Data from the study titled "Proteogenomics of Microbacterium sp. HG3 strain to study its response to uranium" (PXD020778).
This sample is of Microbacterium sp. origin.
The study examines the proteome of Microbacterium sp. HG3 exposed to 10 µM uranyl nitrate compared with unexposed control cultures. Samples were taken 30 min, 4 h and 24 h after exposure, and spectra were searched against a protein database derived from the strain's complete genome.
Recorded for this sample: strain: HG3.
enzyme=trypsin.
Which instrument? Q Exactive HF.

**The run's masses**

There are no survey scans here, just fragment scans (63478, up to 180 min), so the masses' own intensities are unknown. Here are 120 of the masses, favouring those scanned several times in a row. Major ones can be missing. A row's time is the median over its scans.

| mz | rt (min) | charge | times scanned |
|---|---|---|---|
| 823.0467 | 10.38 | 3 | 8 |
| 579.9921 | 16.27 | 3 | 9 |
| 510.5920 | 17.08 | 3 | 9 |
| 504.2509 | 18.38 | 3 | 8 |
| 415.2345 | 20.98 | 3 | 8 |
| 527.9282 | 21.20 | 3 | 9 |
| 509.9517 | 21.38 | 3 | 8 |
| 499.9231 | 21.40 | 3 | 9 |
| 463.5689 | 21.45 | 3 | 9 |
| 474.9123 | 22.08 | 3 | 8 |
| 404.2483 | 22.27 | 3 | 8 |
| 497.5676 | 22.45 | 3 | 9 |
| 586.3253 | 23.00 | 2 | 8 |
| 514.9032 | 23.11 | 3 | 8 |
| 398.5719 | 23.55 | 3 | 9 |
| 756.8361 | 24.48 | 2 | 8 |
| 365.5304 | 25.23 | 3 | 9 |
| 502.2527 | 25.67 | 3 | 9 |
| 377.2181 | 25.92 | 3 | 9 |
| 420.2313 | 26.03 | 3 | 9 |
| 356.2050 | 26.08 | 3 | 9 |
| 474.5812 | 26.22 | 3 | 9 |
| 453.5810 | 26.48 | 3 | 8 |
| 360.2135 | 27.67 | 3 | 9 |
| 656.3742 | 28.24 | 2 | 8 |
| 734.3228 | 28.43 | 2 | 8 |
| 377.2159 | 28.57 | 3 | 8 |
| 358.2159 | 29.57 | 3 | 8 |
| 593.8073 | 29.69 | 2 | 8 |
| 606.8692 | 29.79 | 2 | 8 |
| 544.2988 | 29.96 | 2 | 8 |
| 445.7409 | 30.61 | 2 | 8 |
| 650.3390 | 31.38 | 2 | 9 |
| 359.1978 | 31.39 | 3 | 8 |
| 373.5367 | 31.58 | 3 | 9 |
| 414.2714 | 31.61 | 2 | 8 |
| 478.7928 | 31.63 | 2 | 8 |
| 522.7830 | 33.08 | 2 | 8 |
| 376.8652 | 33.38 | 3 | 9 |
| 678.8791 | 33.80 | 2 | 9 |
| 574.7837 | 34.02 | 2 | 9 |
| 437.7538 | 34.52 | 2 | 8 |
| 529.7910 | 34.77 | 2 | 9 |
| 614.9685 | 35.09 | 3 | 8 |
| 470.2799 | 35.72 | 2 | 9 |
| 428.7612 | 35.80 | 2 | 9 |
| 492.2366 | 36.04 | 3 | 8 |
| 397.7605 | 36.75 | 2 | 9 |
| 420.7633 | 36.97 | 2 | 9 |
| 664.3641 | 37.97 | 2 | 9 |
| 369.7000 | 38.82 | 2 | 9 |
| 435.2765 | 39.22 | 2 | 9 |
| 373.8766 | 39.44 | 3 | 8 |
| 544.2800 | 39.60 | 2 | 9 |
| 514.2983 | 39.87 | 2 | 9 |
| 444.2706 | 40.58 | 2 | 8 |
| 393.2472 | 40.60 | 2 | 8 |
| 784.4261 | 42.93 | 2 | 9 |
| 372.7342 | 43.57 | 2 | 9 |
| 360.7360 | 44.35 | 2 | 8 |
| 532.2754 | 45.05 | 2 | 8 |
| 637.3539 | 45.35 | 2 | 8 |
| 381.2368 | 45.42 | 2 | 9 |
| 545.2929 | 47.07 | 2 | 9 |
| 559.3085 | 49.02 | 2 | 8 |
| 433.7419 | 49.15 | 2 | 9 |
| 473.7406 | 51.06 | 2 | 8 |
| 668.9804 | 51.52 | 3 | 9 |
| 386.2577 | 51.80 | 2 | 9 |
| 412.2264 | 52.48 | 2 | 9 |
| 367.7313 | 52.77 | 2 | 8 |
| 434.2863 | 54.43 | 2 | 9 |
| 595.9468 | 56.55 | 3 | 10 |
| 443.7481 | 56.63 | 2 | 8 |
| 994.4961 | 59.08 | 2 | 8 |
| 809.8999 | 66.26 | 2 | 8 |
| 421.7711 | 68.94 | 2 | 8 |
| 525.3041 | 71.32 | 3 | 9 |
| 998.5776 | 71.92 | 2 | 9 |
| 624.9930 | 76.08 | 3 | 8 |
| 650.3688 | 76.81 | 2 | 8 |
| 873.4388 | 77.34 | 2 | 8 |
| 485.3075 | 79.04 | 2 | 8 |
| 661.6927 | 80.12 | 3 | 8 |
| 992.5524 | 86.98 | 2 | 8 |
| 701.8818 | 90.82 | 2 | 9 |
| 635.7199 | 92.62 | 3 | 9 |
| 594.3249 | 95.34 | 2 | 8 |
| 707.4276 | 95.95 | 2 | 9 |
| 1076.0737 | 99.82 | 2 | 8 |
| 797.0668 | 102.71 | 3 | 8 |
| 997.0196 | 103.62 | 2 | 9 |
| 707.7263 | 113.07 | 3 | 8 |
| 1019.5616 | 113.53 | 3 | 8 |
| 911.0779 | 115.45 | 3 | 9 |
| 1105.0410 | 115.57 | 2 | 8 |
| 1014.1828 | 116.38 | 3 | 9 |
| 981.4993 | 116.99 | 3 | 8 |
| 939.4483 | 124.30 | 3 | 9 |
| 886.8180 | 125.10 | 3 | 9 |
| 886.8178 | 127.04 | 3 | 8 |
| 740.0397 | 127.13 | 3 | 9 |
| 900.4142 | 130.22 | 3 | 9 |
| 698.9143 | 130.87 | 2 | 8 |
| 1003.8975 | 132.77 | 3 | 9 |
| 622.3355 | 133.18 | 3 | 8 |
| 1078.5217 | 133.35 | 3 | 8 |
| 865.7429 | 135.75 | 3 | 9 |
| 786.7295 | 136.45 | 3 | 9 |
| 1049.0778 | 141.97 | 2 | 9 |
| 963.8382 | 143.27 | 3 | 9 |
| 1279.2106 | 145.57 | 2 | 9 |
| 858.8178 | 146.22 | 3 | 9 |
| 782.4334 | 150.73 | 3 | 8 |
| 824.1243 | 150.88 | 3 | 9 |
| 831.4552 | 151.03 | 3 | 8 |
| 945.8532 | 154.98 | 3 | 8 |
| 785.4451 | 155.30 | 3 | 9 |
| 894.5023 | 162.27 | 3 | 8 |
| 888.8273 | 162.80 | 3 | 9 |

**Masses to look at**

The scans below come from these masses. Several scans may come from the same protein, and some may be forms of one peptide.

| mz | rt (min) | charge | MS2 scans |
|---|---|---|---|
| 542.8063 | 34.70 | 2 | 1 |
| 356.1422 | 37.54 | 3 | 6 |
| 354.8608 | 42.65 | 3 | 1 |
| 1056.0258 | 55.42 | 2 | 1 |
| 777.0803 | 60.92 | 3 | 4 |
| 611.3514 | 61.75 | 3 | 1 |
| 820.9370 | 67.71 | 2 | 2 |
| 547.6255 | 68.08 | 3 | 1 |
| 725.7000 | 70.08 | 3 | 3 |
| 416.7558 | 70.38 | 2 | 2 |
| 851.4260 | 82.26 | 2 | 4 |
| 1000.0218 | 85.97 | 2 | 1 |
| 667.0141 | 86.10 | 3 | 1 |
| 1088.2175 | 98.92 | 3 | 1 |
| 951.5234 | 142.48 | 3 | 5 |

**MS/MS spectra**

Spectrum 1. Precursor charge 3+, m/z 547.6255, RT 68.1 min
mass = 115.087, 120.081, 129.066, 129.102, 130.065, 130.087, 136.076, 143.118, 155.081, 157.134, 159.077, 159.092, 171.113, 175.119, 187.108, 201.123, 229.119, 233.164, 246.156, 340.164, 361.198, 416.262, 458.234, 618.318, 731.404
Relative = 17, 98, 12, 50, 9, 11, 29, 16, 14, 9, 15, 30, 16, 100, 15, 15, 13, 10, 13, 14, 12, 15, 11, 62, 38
Call: VATGEPQNLISDLQR
ID confidence: high, 85%
Close rivals: none of these (very low, 15%)
Explained peaks:
175.119: y1
618.318: y5
731.404: y6
143.118: a2
171.113: b2
416.262: y3
340.164: internal PQN

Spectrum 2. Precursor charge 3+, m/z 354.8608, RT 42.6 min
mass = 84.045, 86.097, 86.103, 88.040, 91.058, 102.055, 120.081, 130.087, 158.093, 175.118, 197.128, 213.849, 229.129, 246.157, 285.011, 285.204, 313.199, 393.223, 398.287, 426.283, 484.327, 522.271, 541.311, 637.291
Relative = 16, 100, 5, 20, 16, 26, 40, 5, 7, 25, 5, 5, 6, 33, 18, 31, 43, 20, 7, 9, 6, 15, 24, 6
Call: RGVLDEFAR
ID confidence: very high, 99%
Close rivals: nothing close
Explained peaks:
86.097: immonium L/I
313.199: b3
120.081: immonium F
246.157: y2
285.204: a3
102.055: immonium E
175.118: y1
541.311: b5
393.223: y3
88.040: immonium D
84.045: immonium E-H2O
522.271: y4
426.283: b4
398.287: a4
158.093: y1-NH3
229.129: y2-NH3
637.291: y5

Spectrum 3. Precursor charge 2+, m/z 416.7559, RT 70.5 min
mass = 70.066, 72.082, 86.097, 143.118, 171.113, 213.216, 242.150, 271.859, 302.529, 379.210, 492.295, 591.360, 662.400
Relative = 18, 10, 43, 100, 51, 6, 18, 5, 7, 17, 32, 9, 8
Call: GLAVLFGR
ID confidence: moderate, 80%
Close rivals: none of these (very low, 20%)
Explained peaks:
143.118: a2
171.113: b2
86.097: immonium L/I
492.295: y4
242.150: b3
379.210: y3
72.082: immonium V
591.360: y5
662.400: y6

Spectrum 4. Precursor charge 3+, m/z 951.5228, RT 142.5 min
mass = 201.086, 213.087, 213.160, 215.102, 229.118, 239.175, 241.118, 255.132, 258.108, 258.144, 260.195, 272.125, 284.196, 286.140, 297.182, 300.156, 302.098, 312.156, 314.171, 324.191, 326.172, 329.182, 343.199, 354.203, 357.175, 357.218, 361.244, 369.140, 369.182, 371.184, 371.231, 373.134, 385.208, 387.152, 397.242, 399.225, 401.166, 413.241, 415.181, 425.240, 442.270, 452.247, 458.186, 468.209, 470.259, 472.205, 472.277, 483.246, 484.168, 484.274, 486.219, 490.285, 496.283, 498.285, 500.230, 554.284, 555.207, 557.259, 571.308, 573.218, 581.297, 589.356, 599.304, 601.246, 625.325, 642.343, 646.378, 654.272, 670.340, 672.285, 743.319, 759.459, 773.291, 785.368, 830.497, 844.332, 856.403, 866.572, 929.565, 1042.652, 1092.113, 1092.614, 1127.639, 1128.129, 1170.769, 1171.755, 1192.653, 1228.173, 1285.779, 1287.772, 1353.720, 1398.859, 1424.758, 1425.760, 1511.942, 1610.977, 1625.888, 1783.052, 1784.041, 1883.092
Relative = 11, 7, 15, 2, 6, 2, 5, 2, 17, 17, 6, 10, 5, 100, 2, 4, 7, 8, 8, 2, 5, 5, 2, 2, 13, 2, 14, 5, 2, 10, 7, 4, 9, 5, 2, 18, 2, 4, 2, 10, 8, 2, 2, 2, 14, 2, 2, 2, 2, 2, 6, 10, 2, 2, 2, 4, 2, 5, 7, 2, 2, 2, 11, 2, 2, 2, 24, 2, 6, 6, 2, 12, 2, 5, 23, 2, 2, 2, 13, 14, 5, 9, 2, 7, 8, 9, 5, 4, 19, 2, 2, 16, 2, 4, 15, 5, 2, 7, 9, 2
Call: GEVLAEAGEDVGDVLIDKLVALGVETIK
ID confidence: very high, 99%
Close rivals: nothing close
Explained peaks:
286.140: b3
646.378: y6
830.497: y8
1285.779: y12
399.225: b4
258.108: internal EAG
258.144: a3
1398.859: y13
213.160: internal VL
1511.942: y14
1042.652: y10
470.259: b5
361.244: y3
929.565: y9
759.459: y7
599.304: b6
201.086: internal AE
490.285: y4
272.125: internal AEA
385.208: internal LAEA
1092.614: y21++ 13C
1784.041: y17 13C
314.171: internal LAE
571.308: a6
1783.052: y17
302.098: internal GED
371.231: y7-H2O++
229.118: internal EV
670.340: b7
260.195: y2
284.196: internal VLA
1092.113: y21++
387.152: internal EAGE
413.241: internal EVLA
373.134: internal AGED
1127.639: y22++
401.166: internal GEDV
472.277: y4-H2O
642.343: a7
215.102: internal DV
452.247: b5-H2O
856.403: b9
1353.720: b27++
589.356: y5
581.297: b6-H2O

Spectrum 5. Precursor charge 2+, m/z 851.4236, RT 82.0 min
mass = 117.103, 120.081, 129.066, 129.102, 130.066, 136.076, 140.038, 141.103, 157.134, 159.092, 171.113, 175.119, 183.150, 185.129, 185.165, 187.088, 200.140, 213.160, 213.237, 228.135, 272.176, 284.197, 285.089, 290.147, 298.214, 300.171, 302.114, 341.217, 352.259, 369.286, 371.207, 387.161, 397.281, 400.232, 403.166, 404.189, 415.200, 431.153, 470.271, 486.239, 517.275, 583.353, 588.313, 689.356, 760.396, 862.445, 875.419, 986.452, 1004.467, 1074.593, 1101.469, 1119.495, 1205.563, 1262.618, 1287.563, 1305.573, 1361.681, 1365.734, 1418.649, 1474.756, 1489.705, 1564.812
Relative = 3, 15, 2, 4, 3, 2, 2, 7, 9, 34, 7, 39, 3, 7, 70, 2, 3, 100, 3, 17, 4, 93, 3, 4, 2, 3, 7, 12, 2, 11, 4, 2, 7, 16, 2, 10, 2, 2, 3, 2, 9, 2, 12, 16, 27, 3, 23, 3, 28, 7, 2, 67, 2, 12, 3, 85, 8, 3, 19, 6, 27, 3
Call: IVALWDEDATALNDR
ID confidence: very high, 99%
Close rivals: nothing close
Explained peaks:
213.160: b2
284.197: b3
1305.573: y11
185.165: a2
1119.495: y10
175.119: y1
159.092: immonium W
1004.467: y9
760.396: y7
1489.705: y13
875.419: y8
1418.649: y12
228.135: internal LN
689.356: y6
588.313: y5
369.286: a4
404.189: y3
157.134: internal AL-CO
517.275: y4
302.114: internal WD
185.129: internal AL
397.281: b4
171.113: internal VA
272.176: internal LW-CO
290.147: y2
371.207: internal ALW
200.140: internal LN-CO
1287.563: y11-H2O
986.452: y9-H2O
300.171: internal LW
1101.469: y10-H2O
387.161: y3-NH3
415.200: internal LWD
431.153: internal WDE

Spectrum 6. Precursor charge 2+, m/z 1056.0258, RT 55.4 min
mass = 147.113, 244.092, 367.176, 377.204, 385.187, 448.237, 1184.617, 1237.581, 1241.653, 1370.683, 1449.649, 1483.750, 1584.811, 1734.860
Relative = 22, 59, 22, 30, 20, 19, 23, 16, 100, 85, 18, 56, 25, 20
Call: ENPWTIEGPGRPDTIATEK
ID confidence: very high, 99%
Close rivals: nothing close
Explained peaks:
1241.653: y12
1370.683: y13
244.092: b2
1483.750: y14
377.204: y3
1584.811: y15
1184.617: y11
147.113: y1
367.176: internal PWT-H2O
385.187: internal PWT
1734.860: b16
448.237: y4
1449.649: b13
1237.581: b11

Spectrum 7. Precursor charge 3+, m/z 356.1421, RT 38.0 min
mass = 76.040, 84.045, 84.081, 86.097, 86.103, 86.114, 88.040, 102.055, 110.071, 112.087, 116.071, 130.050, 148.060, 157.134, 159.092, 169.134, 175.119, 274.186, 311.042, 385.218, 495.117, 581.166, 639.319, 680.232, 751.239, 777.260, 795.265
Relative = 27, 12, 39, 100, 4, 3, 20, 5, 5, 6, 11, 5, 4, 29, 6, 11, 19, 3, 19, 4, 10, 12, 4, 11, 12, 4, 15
Call: unidentified

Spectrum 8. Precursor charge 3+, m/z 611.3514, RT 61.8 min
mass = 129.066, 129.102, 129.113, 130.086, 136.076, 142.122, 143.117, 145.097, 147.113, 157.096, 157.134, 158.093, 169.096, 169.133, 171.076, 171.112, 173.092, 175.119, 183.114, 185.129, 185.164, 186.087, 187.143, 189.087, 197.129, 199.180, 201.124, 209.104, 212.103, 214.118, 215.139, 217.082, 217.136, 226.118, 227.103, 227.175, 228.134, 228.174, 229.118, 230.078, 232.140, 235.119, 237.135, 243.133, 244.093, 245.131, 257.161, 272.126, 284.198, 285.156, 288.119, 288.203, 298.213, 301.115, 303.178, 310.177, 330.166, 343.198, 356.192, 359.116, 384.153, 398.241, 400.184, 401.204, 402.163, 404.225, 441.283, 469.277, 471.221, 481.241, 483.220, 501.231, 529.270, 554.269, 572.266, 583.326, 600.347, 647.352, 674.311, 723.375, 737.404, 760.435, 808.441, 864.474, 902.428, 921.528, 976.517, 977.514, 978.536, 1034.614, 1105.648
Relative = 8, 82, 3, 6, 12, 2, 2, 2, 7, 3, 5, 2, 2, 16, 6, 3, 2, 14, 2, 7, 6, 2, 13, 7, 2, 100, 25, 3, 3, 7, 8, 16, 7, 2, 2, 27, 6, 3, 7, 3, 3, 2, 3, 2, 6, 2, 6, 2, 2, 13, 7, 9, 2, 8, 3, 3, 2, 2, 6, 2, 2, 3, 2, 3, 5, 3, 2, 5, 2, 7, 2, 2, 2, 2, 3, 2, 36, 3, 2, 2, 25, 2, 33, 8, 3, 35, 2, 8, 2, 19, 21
Call: LITDAGGVAIIAHPVTAGR
ID confidence: very high, 99%
Close rivals: nothing close
Explained peaks:
199.180: a2
129.102: internal GV-CO
600.347: y6
921.528: y9
808.441: y8
227.175: b2
201.124: internal VT
737.404: y7
1105.648: y11
1034.614: y10
217.082: internal TD
169.133: internal PV-CO
175.119: y1
187.143: internal IT-CO
285.156: internal AGGV
301.115: internal DAGG
129.066: internal AG
215.139: internal IT
189.087: internal TD-CO
214.118: internal GGV
185.129: internal AI
288.119: internal TDA
228.134: internal GVA
244.093: internal DAG
157.134: internal AI-CO
404.225: y4
232.140: y2
209.104: internal AH
171.112: internal VA
401.204: internal ITDA
129.113: immonium R
303.178: y3
157.096: internal GV
235.119: internal HP
183.114: internal VT-H2O
186.087: internal AGG
298.213: internal AII
284.198: internal VAI
158.093: y1-NH3
145.097: internal TA-CO
330.166: internal ITD
173.092: internal TA
143.117: internal VA-CO
197.129: internal PV

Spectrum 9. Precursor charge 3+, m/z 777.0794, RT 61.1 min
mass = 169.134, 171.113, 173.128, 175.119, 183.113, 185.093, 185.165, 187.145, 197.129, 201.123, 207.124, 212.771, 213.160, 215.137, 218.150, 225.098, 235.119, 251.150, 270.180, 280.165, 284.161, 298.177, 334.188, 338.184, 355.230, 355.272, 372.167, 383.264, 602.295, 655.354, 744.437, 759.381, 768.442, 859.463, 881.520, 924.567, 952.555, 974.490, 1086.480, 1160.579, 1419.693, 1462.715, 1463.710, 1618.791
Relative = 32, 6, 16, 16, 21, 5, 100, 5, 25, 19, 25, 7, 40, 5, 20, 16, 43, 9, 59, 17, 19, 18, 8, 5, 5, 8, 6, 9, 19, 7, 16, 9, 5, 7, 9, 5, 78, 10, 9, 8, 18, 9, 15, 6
Call: IVGLFSHLSNTSVDDDRAALAK
ID confidence: high, 90%
Close rivals: nothing close
Explained peaks:
185.165: a2
270.180: b3
213.160: b2
218.150: y2
201.123: y2-NH3
744.437: y7
1463.710: y14 13C
974.490: y9
383.264: b4
1462.715: y14
355.272: a4
859.463: y8
372.167: internal FSH
338.184: internal SHL

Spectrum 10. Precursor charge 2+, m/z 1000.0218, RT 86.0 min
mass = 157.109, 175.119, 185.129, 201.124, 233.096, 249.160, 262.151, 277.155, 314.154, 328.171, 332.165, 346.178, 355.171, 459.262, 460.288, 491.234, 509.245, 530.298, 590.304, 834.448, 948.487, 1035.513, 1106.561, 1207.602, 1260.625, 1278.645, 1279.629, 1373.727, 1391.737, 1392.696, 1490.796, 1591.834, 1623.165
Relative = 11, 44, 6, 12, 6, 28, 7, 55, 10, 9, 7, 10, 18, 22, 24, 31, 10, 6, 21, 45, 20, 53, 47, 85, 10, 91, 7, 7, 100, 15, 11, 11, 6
Call: YLMTVIATASNPQFTVSR
ID confidence: very high, 99%
Close rivals: nothing close
Explained peaks:
1391.737: y13
1278.645: y12
1207.602: y11
277.155: b2
1035.513: y9
1106.561: y10
834.448: y7
175.119: y1
491.234: b4-H2O
249.160: a2
590.304: b5-H2O
948.487: y8
201.124: internal TV
157.109: y1-H2O
1591.834: y15
1490.796: y14
1260.625: y12-H2O
509.245: b4
346.178: internal LMT
314.154: internal MTV-H2O
328.171: internal LMT-H2O
332.165: internal MTV
262.151: y2
1373.727: y13-H2O
185.129: internal IA
233.096: internal MT

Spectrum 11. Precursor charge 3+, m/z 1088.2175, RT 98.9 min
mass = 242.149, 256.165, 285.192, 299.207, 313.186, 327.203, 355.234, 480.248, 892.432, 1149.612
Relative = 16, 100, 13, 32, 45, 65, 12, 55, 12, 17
Call: IAAAVGDTGIDVLANNAGGIFGDRTPTVDGFEK at M+1
ID confidence: low, 40%
Close rivals: IAAAVGDTGIDVLAN(+0.98)NAGGIFGDRTPTVDGFEK (very low, 10%); IAAAVGDTGIDVLANN(+0.98)AGGIFGDRTPTVDGFEK (very low, 10%); none of these (low, 40%)
The 1 Da shift has two readings: isotope or deamidation.
Explained peaks (first sequence):
256.165: b3
327.203: b4
480.248: y4
313.186: internal AAAV
299.207: a4
1149.612: y10
242.149: internal AAV
892.432: y8

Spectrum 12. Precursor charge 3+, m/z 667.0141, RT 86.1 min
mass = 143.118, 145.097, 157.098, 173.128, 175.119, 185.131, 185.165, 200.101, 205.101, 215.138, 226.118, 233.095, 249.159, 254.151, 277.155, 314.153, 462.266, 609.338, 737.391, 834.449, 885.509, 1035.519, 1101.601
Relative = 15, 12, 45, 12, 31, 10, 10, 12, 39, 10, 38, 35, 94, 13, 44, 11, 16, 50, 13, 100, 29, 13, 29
Same neutral mass as scan 10, at another charge and at about the same time. The peaks in common include scan 10's b2, y1, y7 and y9.
Call: YLMTVIATASNPQFTVSR
ID confidence: high, 90%
Close rivals: nothing close
Explained peaks:
834.449: y7
249.159: a2
609.338: y5
277.155: b2
205.101: internal MT-CO
226.118: internal PQ
233.095: internal MT
175.119: y1
462.266: y4
1035.519: y9
737.391: y6

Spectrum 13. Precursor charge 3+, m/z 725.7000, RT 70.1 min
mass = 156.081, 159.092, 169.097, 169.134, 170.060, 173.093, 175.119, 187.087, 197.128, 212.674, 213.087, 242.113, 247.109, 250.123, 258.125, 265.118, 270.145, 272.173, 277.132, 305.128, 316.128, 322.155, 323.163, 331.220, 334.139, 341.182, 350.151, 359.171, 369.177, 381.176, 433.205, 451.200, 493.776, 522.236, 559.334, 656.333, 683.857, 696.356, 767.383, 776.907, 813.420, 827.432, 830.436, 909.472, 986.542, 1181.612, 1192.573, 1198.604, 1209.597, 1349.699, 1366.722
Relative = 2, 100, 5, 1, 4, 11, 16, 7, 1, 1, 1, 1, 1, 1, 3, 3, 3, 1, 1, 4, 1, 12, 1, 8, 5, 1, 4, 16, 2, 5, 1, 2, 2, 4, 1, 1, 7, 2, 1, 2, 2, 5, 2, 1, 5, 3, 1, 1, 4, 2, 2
Call: TAWYTSVPAPDGVAAEVERR
ID confidence: moderate, 70%
Close rivals: TAWYTSVPAPDGVAAEIDRR (very low, 20%)
The fragments do not clearly separate these candidates.
Explained peaks (first sequence):
159.092: immonium W
359.171: b3
175.119: y1
322.155: internal WY-CO
173.093: b2
331.220: y2
683.857: y13++
986.542: y9
169.097: internal PA
381.176: internal PAPD
827.432: y16++
522.236: b4
350.151: internal WY
258.125: internal AW
265.118: internal YT
830.436: y7
451.200: internal WYT
493.776: y9++
813.420: y7-NH3
1366.722: y13
369.177: internal PDGV
776.907: y15++
1349.699: y13-NH3
559.334: y4
1198.604: y11
213.087: internal PD
169.134: internal VP-CO
197.128: internal VP
247.109: internal YT-H2O

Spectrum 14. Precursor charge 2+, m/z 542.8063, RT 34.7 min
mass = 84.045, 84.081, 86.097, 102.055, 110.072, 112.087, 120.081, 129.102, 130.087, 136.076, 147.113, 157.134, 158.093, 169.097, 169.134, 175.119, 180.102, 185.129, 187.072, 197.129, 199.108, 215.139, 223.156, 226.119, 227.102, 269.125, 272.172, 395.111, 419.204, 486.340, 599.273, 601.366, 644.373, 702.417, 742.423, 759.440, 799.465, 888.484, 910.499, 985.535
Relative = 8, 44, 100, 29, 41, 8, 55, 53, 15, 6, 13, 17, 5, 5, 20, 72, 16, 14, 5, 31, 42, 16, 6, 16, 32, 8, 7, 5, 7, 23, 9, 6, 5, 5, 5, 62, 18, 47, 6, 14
Call: VPEGTDVVIR
ID confidence: very high, 99%
Close rivals: nothing close
Explained peaks:
86.097: immonium L/I
175.119: y1
759.440: y7
888.484: y8
199.108: internal PE-CO
227.102: internal PE
197.129: b2
102.055: immonium E
486.340: y4
169.134: a2
985.535: y9
599.273: b6
112.087: immonium R-NH3
84.045: immonium E-H2O
910.499: b9
601.366: y5
742.423: y7-NH3
187.072: internal EG
702.417: y6
158.093: y1-NH3

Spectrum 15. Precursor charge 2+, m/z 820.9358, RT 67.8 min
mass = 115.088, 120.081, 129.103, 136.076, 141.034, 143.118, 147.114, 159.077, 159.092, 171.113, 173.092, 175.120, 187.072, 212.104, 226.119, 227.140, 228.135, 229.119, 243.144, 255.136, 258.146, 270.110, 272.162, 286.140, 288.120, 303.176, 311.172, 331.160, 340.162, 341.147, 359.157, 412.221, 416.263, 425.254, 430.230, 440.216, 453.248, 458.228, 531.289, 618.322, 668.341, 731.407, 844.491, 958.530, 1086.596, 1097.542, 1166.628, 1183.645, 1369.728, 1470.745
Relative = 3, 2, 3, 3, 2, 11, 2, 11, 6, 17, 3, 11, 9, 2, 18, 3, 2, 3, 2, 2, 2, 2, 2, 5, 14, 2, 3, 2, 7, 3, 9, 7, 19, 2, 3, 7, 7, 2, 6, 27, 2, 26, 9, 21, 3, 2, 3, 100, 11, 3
The same neutral mass as scan 1, at another charge and at about the same time. The peaks in common include scan 1's b2, y1, y3, y5 and y6.
Call: VATGEPQNLISDLQR
ID confidence: very high, 99%
Close rivals: nothing close
Explained peaks:
1183.645: y10
618.322: y5
731.407: y6
958.530: y8
416.263: y3
226.119: internal PQ
171.113: b2
288.120: internal TGE
143.118: a2
175.120: y1
159.077: internal TG
844.491: y7
187.072: internal GE
359.157: internal ATGE
440.216: b5-H2O
340.162: internal PQN
453.248: internal PQNL
531.289: y4
1086.596: y9
311.172: b4-H2O
430.230: a5
1166.628: y10-NH3
1470.745: y13
229.119: internal DL
173.092: internal AT
272.162: b3
458.228: b5
303.176: y2
228.135: internal NL
270.110: internal TGE-H2O

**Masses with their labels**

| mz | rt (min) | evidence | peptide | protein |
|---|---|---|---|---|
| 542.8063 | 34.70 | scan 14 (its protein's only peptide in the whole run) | VPEGTDVVIR | rnpA (rests on one peptide) |
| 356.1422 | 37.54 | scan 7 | unlabelled | - |
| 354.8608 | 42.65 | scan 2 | RGVLDEFAR | - |
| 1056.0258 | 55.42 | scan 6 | ENPWTIEGPGRPDTIATEK | - |
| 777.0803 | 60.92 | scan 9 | IVGLFSHLSNTSVDDDRAALAK | - |
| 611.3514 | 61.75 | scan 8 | LITDAGGVAIIAHPVTAGR | - |
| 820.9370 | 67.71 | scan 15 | VATGEPQNLISDLQR | - |
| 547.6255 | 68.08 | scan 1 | VATGEPQNLISDLQR | - |
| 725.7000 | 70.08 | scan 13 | TAWYTSVPAPDGVAAEVERR (uncertain) | - |
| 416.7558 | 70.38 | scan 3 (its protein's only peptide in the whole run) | GLAVLFGR (uncertain) | thiL, if the peptide is right (rests on one peptide) |
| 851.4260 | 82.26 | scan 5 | IVALWDEDATALNDR | - |
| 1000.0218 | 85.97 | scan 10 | YLMTVIATASNPQFTVSR | nadD |
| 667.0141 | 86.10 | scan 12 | YLMTVIATASNPQFTVSR | nadD |
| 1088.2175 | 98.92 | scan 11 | IAAAVGDTGIDVLANNAGGIFGDRTPTVDGFEK at M+1 (only a guess) | - |
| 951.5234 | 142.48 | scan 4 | GEVLAEAGEDVGDVLIDKLVALGVETIK | - |